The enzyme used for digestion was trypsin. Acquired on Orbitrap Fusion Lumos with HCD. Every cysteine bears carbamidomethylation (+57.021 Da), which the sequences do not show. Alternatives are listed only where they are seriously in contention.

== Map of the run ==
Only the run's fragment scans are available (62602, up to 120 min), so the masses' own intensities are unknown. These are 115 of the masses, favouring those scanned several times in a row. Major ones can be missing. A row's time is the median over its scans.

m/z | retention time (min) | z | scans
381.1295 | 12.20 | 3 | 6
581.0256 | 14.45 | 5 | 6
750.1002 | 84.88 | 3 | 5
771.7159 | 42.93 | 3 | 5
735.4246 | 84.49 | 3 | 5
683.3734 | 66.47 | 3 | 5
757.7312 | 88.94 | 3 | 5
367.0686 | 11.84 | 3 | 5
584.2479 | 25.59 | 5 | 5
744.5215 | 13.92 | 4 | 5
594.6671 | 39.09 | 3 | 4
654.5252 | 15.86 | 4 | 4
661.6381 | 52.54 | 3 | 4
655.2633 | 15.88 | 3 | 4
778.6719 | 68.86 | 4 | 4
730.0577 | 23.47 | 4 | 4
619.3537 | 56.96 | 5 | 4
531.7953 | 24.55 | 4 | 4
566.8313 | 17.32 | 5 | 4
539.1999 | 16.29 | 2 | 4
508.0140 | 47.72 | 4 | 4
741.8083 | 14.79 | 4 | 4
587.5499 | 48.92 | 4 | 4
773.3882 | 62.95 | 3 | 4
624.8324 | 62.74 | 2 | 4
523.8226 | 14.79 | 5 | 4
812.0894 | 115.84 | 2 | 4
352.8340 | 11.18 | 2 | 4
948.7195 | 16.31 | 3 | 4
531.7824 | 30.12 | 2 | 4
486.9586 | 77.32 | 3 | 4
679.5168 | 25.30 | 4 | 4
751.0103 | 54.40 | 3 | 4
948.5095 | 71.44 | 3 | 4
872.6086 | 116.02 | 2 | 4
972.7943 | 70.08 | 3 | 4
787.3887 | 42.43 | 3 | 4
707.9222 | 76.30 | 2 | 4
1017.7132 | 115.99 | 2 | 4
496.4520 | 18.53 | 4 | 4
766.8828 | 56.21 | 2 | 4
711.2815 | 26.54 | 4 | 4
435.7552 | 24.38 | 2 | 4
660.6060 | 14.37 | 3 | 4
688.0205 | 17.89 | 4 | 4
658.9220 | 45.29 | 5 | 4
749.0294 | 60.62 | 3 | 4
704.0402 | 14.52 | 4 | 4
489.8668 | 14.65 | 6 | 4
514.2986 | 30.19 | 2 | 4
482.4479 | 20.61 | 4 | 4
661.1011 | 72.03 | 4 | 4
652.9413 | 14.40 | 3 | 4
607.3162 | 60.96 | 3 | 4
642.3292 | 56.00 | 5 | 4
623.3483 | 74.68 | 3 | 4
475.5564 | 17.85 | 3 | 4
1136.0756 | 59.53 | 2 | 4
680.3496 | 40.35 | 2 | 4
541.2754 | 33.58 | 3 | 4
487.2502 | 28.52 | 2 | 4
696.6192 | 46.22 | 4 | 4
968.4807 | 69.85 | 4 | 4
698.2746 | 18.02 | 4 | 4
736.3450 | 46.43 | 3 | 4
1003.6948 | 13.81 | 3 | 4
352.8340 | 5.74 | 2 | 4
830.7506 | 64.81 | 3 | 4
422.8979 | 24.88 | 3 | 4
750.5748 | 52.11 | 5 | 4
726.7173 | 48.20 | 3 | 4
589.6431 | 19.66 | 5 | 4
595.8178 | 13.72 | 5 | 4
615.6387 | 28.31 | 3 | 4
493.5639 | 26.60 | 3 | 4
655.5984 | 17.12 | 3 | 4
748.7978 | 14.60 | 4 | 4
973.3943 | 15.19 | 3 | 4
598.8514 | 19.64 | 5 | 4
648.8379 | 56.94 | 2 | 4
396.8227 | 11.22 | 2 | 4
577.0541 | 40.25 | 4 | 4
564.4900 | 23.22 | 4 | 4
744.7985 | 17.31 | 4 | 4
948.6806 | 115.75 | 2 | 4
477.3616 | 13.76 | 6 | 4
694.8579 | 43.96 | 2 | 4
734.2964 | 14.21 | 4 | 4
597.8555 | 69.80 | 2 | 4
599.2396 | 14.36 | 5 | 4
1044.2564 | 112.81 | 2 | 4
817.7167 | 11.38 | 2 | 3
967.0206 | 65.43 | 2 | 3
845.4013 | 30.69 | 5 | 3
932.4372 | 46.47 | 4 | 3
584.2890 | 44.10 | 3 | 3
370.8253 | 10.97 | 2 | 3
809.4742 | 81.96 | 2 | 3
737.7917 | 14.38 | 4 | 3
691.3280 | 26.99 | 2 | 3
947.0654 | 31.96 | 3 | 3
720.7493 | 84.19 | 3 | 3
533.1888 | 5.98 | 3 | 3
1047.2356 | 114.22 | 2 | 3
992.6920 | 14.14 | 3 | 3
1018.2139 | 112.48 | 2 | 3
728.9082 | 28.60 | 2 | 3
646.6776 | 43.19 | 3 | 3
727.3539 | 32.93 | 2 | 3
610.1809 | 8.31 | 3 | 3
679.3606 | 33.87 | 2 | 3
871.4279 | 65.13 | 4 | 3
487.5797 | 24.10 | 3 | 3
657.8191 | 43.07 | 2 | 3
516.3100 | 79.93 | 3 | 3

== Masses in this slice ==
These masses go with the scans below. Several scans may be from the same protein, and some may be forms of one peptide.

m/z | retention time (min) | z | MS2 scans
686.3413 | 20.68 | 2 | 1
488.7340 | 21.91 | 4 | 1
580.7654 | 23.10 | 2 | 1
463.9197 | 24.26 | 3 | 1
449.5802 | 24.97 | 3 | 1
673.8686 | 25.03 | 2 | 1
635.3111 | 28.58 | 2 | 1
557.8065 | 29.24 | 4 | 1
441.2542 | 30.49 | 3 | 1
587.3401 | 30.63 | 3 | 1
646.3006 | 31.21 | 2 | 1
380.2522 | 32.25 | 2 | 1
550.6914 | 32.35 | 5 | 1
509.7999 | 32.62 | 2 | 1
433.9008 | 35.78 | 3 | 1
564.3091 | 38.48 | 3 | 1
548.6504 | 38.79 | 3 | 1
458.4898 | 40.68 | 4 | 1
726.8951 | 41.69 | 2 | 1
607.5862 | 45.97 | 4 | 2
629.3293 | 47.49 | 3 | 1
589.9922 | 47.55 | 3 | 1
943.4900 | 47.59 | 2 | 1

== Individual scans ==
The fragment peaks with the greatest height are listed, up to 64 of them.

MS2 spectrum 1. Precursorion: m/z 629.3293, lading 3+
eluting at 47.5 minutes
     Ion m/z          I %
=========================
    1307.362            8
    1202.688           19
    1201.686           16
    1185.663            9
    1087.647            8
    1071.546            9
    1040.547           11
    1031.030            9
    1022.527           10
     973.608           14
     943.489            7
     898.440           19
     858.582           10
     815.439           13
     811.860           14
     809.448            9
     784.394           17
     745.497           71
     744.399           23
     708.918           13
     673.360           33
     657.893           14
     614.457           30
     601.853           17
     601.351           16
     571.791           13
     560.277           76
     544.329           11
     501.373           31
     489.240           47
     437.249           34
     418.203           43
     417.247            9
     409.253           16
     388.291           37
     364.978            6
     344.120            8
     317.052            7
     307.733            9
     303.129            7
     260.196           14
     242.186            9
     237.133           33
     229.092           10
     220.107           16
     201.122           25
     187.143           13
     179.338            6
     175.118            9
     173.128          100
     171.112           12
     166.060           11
Proposed peptide: VAVFTQGPAAEAALAAGADR
Conf.: 90%
Peak identities: 175.118: y1+, 418.203: y4+, 489.240: y5+, 560.277: y6+, 673.360: y7+, 744.399: y8+, 815.439: y9+, 171.112: b2+, 417.247: b4+, 1071.546: b11+, 242.186: a3+, 943.489: p++
Likely also present: SIVHPSYNSNTLNNDIMLIKLK (4+, m/z 629.34): 201.122: b2+, 260.196: y2+, 388.291: y3+, 437.249: b4+, 501.373: y4+, 614.457: y5+, 745.497: y6+, 784.394: b7+, 858.582: y7+, 898.440: b8+, 973.608: y8+, 1087.647: y9+, 1201.686: y10+

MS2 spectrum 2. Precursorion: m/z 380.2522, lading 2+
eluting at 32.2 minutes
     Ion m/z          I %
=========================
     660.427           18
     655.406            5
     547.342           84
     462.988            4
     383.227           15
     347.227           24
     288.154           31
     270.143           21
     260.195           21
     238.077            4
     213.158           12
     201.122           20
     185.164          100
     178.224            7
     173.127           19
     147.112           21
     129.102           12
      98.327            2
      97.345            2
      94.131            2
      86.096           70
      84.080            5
Proposed peptide: VISLSIK
Conf.: 85%
Peak identities: 147.112: y1+, 260.195: y2+, 347.227: y3+, 547.342: y5+, 660.427: y6+, 213.158: b2+, 129.102: y1-H2O+, 185.164: a2+, 173.127: int(IS-CO), 201.122: int(IS), 270.143: int(SLS-H2O), 288.154: int(SLS), 84.080: immonium K-NH3, 86.096: immonium L/I

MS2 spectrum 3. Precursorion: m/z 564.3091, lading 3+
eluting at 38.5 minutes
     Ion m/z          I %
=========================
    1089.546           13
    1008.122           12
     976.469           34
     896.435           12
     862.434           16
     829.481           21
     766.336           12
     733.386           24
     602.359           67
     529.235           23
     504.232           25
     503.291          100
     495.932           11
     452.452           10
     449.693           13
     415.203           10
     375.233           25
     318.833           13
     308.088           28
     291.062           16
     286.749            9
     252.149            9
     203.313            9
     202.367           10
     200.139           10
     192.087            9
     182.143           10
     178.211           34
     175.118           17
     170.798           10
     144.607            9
Proposed peptide: KALGEAYENLVQTVR
Conf.: 99%
Peak identities: 175.118: y1+, 375.233: y3+, 503.291: y4+, 252.149: y4++, 602.359: y5+, 829.481: y7+, 200.139: b2+, 733.386: b7+, 862.434: b8+, 976.469: b9+, 1089.546: b10+

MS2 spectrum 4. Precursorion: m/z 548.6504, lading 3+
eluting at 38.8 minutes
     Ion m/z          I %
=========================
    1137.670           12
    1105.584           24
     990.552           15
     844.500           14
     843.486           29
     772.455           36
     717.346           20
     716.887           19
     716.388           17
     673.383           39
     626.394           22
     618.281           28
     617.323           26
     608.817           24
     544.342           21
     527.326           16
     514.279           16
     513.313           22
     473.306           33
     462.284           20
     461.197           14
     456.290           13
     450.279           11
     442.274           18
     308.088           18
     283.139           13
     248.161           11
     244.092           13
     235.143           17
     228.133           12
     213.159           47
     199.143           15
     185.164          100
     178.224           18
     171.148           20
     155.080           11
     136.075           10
Proposed peptide: LVVVQDFAVEAPKTK
Conf.: 99%
Peak identities: 248.161: y2+, 473.306: y4+, 544.342: y5+, 673.383: y6+, 772.455: y7+, 843.486: y8+, 990.552: y9+, 1105.584: y10+, 617.323: y11++, 716.388: y13++, 213.159: b2+, 608.817: y11-NH3++, 185.164: a2+, 171.148: int(VV-CO), 199.143: int(VV), 228.133: int(VQ), 244.092: int(QD), 716.887: y13++ iso1

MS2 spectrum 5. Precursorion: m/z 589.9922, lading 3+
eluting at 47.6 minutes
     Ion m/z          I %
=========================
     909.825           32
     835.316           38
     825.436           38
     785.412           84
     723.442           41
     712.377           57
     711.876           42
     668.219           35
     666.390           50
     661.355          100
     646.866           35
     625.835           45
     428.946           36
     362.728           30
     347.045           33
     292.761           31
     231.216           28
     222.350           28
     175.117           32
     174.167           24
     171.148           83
Proposed peptide: VVFTAADADVIKTYVR
Conf.: 90%
Peak identities: 175.117: y1+, 666.390: y5+, 625.835: y11++, 661.355: y12++, 711.876: y13++, 785.412: y14++, 171.148: a2+, 712.377: y13++ iso1

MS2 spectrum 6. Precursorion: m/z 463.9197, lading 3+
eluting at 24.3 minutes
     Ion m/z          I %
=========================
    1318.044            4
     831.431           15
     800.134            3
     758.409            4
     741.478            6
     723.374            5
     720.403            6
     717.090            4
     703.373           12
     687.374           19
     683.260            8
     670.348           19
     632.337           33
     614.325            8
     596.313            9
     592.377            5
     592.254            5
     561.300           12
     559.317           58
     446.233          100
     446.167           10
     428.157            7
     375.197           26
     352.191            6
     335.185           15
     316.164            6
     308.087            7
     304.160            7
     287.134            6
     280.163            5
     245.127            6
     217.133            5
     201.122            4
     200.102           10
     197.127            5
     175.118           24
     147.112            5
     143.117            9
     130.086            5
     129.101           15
Proposed peptide: KSTPFAAQIAAER
Conf.: 99%
Peak identities: 175.118: y1+, 304.160: y2+, 375.197: y3+, 446.233: y4+, 559.317: y5+, 280.163: y5++, 687.374: y6+, 758.409: y7+, 561.300: b5+, 632.337: b6+, 703.373: b7+, 352.191: b7++, 831.431: b8+, 287.134: y2-NH3+, 670.348: y6-NH3+, 335.185: y6-H2O++, 614.325: b6-H2O+, 200.102: int(AQ), 217.133: int(PF-CO), 245.127: int(PF), 316.164: int(PFA)

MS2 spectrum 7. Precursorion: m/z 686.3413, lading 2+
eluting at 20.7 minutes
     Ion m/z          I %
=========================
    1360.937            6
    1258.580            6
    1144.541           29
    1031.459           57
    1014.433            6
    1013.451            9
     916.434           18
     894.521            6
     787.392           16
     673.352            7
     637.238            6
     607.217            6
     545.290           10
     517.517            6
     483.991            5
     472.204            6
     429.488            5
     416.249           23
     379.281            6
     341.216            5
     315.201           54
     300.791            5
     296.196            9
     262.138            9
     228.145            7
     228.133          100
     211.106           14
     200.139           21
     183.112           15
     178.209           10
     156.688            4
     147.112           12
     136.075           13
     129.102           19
Proposed peptide: LNIDENQETPAK
Conf.: 99%
Peak identities: 147.112: y1+, 315.201: y3+, 416.249: y4+, 545.290: y5+, 673.352: y6+, 787.392: y7+, 916.434: y8+, 1031.459: y9+, 1144.541: y10+, 1258.580: y11+, 228.133: b2+, 341.216: b3+, 129.102: y1-H2O+, 1013.451: y9-H2O+, 1014.433: y9-NH3+, 211.106: b2-NH3+, 200.139: a2+, 472.204: int(NIDE)

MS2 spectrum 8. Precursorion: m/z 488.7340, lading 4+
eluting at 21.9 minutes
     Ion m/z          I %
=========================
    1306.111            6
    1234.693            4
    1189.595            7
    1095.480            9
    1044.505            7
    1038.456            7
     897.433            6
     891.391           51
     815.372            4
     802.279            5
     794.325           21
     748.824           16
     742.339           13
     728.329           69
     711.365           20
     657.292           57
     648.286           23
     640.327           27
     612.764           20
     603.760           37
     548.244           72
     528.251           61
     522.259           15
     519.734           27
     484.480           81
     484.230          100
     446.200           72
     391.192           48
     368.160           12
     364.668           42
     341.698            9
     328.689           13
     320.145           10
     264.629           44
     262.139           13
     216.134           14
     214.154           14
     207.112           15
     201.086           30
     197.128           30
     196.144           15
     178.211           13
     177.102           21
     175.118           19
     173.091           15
Proposed peptide: QLSKAEAEGFYAEHSER
Conf.: 99%
Peak identities: 175.118: y1+, 391.192: y3+, 528.251: y4+, 264.629: y4++, 657.292: y5+, 728.329: y6+, 364.668: y6++, 891.391: y7+, 446.200: y7++, 1038.456: y8+, 519.734: y8++, 1095.480: y9+, 548.244: y9++, 612.764: y10++, 648.286: y11++, 320.145: y5-H2O++, 603.760: y10-H2O++, 640.327: b6-NH3+, 711.365: b7-NH3+, 897.433: b9-NH3+, 1044.505: b10-NH3+, 522.259: b10-H2O++, 214.154: a2+, 484.230: p-H2O++++, 484.480: p-NH3++++, 173.091: int(AE-CO), 201.086: int(AE), 216.134: int(SK), 368.160: int(GFY)

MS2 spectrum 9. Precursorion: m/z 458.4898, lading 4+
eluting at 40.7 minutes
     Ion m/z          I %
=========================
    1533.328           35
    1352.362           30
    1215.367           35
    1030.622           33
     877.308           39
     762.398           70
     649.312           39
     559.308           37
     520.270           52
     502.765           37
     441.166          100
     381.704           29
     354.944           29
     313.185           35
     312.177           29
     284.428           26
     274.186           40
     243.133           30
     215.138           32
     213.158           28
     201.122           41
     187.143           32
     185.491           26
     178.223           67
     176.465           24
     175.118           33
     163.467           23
Proposed peptide: VLGDDVDIEIIEAHHR
Conf.: 99%
Peak identities: 175.118: y1+, 312.177: y2+, 520.270: y4+, 649.312: y5+, 762.398: y6+, 381.704: y6++, 502.765: y8++, 559.308: y9++, 213.158: b2+

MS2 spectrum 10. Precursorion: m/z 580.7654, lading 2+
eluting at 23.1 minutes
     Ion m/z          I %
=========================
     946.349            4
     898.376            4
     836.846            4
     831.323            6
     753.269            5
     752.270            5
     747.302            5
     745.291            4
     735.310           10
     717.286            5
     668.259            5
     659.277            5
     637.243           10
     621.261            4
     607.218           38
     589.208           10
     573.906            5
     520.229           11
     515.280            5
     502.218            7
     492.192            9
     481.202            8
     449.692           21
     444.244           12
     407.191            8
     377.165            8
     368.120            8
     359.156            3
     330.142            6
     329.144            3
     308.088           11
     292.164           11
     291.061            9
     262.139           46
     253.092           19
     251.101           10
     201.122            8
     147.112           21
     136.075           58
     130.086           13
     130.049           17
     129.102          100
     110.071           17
Proposed peptide: MQEAGEAPTVQ
Conf.: 45%
Peak identities: 444.244: y4+, 515.280: y5+, 717.286: b7+, 130.049: y1-NH3+, 898.376: b9-NH3+

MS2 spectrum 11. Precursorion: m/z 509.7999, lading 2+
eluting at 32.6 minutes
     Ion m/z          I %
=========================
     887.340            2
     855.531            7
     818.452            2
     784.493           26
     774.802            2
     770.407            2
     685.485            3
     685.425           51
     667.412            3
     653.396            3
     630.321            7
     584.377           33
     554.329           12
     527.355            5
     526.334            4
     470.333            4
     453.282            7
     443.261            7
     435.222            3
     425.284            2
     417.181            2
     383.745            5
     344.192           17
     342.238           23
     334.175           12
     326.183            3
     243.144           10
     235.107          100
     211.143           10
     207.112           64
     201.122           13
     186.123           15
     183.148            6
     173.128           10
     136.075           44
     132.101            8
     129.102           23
Proposed peptide: YAVTGGKPIL
Conf.: 99%
Peak identities: 132.101: y1+, 342.238: y3+, 470.333: y4+, 527.355: y5+, 584.377: y6+, 685.425: y7+, 784.493: y8+, 855.531: y9+, 235.107: b2+, 334.175: b3+, 435.222: b4+, 667.412: y7-H2O+, 383.745: y8-H2O++, 207.112: a2+, 173.128: int(VT-CO), 183.148: int(PI-CO), 186.123: int(GK), 201.122: int(VT), 211.143: int(PI), 243.144: int(GGK), 344.192: int(TGGK), 136.075: immonium Y

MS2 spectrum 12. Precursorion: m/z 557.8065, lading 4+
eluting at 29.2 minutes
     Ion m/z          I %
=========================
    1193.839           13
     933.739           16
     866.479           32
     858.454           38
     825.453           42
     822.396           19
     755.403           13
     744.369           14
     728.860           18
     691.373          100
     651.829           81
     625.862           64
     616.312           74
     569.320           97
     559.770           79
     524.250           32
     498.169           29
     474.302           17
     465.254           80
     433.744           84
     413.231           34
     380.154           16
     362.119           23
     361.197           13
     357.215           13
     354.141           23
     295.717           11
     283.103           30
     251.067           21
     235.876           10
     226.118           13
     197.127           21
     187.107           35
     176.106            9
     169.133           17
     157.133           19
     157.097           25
Proposed peptide: GVLDKSSYQLALQHDVAAGKK
Conf.: 90%
Peak identities: 474.302: y5+, 825.453: y8+, 413.231: y8++, 569.320: y11++, 625.862: y12++, 858.454: y16++, 691.373: y19+++, 157.097: b2+, 357.215: int(LDK)

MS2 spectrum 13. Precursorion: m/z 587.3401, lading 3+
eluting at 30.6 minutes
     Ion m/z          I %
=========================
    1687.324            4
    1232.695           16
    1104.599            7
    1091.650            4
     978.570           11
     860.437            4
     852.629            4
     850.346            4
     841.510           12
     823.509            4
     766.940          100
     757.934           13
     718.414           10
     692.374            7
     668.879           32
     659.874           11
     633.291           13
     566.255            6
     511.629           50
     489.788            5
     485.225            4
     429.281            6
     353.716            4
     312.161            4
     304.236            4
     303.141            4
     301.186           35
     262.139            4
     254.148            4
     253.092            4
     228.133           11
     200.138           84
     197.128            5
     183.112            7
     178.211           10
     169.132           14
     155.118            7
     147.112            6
Proposed peptide: NIPVGSTIHGIELKPGK
Conf.: 99%
Peak identities: 147.112: y1+, 301.186: y3+, 429.281: y4+, 841.510: y8+, 978.570: y9+, 489.788: y9++, 1091.650: y10+, 668.879: y13++, 718.414: y14++, 766.940: y15++, 511.629: y15+++, 228.133: b2+, 659.874: y13-H2O++, 757.934: y15-H2O++, 200.138: a2+, 169.132: int(PV-CO), 197.128: int(PV), 254.148: int(PVG)

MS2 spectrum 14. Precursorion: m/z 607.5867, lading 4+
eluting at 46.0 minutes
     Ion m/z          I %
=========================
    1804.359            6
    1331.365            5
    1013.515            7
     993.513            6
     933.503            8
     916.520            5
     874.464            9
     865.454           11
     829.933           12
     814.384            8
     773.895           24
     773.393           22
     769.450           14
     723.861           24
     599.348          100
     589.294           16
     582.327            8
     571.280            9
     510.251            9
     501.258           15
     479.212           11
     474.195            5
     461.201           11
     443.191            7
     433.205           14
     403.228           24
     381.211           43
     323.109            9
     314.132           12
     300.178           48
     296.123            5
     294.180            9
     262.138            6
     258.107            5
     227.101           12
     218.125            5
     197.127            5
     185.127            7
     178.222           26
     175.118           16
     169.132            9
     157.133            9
Proposed peptide: AIDAKDAEKAQAAYVLAVPVIDR
Conf.: 90%
Peak identities: 175.118: y1+, 403.228: y3+, 599.348: y5+, 300.178: y5++, 769.450: y7+, 185.127: b2+, 814.384: b8+, 1013.515: b10+, 723.861: b14++, 773.393: b15++, 829.933: b16++, 865.454: b17++, 582.327: y5-NH3+, 157.133: a2+, 169.132: int(VP-CO), 197.127: int(VP), 773.895: b15++ iso1

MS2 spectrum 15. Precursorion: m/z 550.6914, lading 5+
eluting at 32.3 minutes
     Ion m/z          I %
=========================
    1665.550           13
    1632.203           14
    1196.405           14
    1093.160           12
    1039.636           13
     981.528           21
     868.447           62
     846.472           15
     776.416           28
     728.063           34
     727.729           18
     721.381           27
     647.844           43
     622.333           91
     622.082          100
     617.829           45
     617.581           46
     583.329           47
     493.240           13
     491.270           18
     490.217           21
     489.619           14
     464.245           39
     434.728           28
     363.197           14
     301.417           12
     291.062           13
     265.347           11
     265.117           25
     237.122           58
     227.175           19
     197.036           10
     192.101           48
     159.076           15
Proposed peptide: YTGTEQQHLKGNNIALIFEKTSTR
Conf.: 90%
Peak identities: 363.197: y3+, 464.245: y4+, 721.381: y6+, 868.447: y7+, 434.728: y7++, 981.528: y8+, 491.270: y8++, 583.329: y10++, 846.472: y15++, 776.416: y20+++, 265.117: b2+, 237.122: a2+

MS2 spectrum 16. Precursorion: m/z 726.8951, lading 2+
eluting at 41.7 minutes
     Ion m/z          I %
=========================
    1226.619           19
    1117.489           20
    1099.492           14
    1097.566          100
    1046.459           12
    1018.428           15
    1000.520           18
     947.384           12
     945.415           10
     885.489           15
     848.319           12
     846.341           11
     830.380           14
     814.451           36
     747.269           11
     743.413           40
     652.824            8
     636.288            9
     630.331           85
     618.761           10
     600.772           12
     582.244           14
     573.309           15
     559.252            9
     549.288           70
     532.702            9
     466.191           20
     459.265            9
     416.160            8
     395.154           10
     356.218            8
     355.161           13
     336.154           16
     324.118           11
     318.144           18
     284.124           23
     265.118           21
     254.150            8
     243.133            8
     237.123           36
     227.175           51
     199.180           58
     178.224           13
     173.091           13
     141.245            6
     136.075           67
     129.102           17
Proposed peptide: LLEPDAALGNGGLGR
Conf.: 99%
Peak identities: 459.265: y5+, 573.309: y6+, 630.331: y7+, 743.413: y8+, 814.451: y9+, 885.489: y10+, 1000.520: y11+, 1097.566: y12+, 549.288: y12++, 1226.619: y13+, 227.175: b2+, 356.218: b3+, 199.180: a2+, 243.133: int(LE), 284.124: int(PDA), 355.161: int(PDAA)

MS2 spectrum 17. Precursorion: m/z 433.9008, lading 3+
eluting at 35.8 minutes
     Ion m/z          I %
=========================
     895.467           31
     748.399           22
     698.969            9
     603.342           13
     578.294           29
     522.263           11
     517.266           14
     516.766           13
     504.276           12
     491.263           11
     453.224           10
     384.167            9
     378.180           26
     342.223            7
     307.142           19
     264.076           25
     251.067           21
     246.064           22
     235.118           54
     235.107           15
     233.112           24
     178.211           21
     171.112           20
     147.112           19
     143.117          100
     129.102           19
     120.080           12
Proposed peptide: GIPHFAVSIACK
Conf.: 99%
Peak identities: 147.112: y1+, 307.142: y2+, 378.180: y3+, 491.263: y4+, 578.294: y5+, 748.399: y7+, 895.467: y8+, 516.766: y9++, 171.112: b2+, 129.102: y1-H2O+, 143.117: a2+, 235.118: int(PH), 453.224: int(PHFA), 120.080: immonium F, 517.266: y9++ iso1

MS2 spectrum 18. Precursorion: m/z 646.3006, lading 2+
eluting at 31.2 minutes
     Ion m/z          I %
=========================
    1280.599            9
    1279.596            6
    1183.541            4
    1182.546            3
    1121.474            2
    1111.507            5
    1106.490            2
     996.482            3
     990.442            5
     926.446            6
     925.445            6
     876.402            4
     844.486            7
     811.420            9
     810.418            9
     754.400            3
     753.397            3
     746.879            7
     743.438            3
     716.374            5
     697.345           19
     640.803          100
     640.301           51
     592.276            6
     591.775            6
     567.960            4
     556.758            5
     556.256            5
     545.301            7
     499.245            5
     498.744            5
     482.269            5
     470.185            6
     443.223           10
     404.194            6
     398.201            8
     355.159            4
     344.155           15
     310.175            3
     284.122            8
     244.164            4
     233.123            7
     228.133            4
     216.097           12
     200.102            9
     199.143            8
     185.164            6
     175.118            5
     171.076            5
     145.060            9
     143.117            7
Proposed peptide: GIMNCVNVCPK
Conf.: 90%
Peak identities: 244.164: y2+, 404.194: y3+, 716.374: y6+, 876.402: y7+, 990.442: y8+, 1121.474: y9+, 143.117: a2+
Likely also present: SGAQVVLPADADGHAAGLER (3+, m/z 645.33): 145.060: b2+, 175.118: y1+, 216.097: b3+, 344.155: b4+, 443.223: b5+, 545.301: y5+, 753.397: y7+, 810.418: y8+, 925.445: y9+, 996.482: y10+, 1111.507: y11+, 1182.546: y12+, 1279.596: y13+

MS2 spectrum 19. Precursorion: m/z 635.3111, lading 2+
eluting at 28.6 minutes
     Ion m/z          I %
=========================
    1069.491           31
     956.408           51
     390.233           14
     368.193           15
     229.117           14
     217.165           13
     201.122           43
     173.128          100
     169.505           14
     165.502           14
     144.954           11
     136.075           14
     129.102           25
Proposed peptide: SIIDQCYATAK
Conf.: 90%
Peak identities: 390.233: y4+, 956.408: y8+, 1069.491: y9+, 201.122: b2+, 129.102: y1-H2O+, 173.128: a2+, 229.117: int(ID), 136.075: immonium Y

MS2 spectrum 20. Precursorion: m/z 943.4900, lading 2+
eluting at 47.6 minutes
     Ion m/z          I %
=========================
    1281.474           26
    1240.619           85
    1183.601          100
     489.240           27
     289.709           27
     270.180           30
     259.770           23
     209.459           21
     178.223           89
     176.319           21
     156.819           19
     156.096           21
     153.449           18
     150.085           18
Proposed peptide: VAVFTQGPAAEAALAAGADR
Conf.: 60%
Peak identities: 489.240: y5+, 1183.601: y13+, 1240.619: y14+, 270.180: b3+

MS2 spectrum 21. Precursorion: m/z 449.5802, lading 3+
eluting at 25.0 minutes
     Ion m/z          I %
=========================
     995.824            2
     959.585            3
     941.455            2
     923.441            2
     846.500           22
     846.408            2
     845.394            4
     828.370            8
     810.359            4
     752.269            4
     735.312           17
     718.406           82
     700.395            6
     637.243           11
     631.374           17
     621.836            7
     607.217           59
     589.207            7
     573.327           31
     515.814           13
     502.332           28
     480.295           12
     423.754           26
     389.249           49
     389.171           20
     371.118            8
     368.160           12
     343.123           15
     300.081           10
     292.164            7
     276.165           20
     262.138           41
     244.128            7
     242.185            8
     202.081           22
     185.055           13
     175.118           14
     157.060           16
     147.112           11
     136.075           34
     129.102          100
Proposed peptide: SNDALKTEVLTR
Conf.: 99%
Peak identities: 175.118: y1+, 276.165: y2+, 389.249: y3+, 718.406: y6+, 846.500: y7+, 423.754: y7++, 959.585: y8+, 480.295: y8++, 515.814: y9++, 573.327: y10++, 202.081: b2+, 700.395: y6-H2O+, 621.836: y11-NH3++, 185.055: b2-NH3+, 300.081: b3-NH3+, 371.118: b4-NH3+, 941.455: b9-NH3+, 242.185: int(LK)

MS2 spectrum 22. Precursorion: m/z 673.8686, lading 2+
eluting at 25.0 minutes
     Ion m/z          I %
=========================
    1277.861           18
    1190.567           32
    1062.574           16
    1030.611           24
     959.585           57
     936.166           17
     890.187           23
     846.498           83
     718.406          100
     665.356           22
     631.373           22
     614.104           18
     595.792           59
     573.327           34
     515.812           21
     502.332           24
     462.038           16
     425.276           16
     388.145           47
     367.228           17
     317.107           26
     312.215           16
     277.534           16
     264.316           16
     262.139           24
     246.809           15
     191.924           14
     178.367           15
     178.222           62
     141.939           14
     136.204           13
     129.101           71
Same neutral mass as scan 21, in a different charge state and at about the same time. The peaks in common include scan 21's y6+, y7+, y8+, y9++ and y10++.
Proposed peptide: SNDALKTEVLTR
Conf.: 90%
Peak identities: 718.406: y6+, 846.498: y7+, 959.585: y8+, 1030.611: y9+, 515.812: y9++, 573.327: y10++, 317.107: b3+, 388.145: b4+, 665.356: p-NH3++

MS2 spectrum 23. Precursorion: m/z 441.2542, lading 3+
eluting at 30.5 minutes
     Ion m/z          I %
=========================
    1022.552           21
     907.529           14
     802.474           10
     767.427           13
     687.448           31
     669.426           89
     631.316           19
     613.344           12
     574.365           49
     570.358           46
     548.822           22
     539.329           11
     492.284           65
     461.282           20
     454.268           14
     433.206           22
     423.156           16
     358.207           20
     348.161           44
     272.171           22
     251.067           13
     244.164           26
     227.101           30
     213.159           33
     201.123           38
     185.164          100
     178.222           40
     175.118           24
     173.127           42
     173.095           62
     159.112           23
Proposed peptide: VTVDGYIITGKR
Conf.: 99%
Peak identities: 175.118: y1+, 461.282: y4+, 574.365: y5+, 687.448: y6+, 907.529: y8+, 454.268: y8++, 1022.552: y9+, 201.123: b2+, 173.127: a2+

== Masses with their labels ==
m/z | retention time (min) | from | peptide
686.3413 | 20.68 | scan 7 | LNIDENQETPAK
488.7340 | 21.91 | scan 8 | QLSKAEAEGFYAEHSER
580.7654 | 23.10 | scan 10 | MQEAGEAPTVQ (only a guess)
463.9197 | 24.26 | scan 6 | KSTPFAAQIAAER
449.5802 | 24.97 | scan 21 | SNDALKTEVLTR
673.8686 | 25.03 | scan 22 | SNDALKTEVLTR
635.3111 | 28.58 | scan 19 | SIIDQCYATAK
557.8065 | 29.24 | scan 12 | GVLDKSSYQLALQHDVAAGKK
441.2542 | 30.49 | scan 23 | VTVDGYIITGKR
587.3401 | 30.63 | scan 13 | NIPVGSTIHGIELKPGK
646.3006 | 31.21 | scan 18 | GIMNCVNVCPK
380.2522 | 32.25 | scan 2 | VISLSIK
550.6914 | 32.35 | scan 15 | YTGTEQQHLKGNNIALIFEKTSTR
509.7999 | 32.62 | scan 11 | YAVTGGKPIL
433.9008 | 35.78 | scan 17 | GIPHFAVSIACK
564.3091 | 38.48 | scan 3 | KALGEAYENLVQTVR
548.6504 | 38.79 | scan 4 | LVVVQDFAVEAPKTK
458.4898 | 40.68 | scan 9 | VLGDDVDIEIIEAHHR
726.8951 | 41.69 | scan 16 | LLEPDAALGNGGLGR
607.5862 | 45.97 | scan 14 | AIDAKDAEKAQAAYVLAVPVIDR
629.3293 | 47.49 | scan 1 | VAVFTQGPAAEAALAAGADR
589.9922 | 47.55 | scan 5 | VVFTAADADVIKTYVR
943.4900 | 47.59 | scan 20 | VAVFTQGPAAEAALAAGADR (uncertain)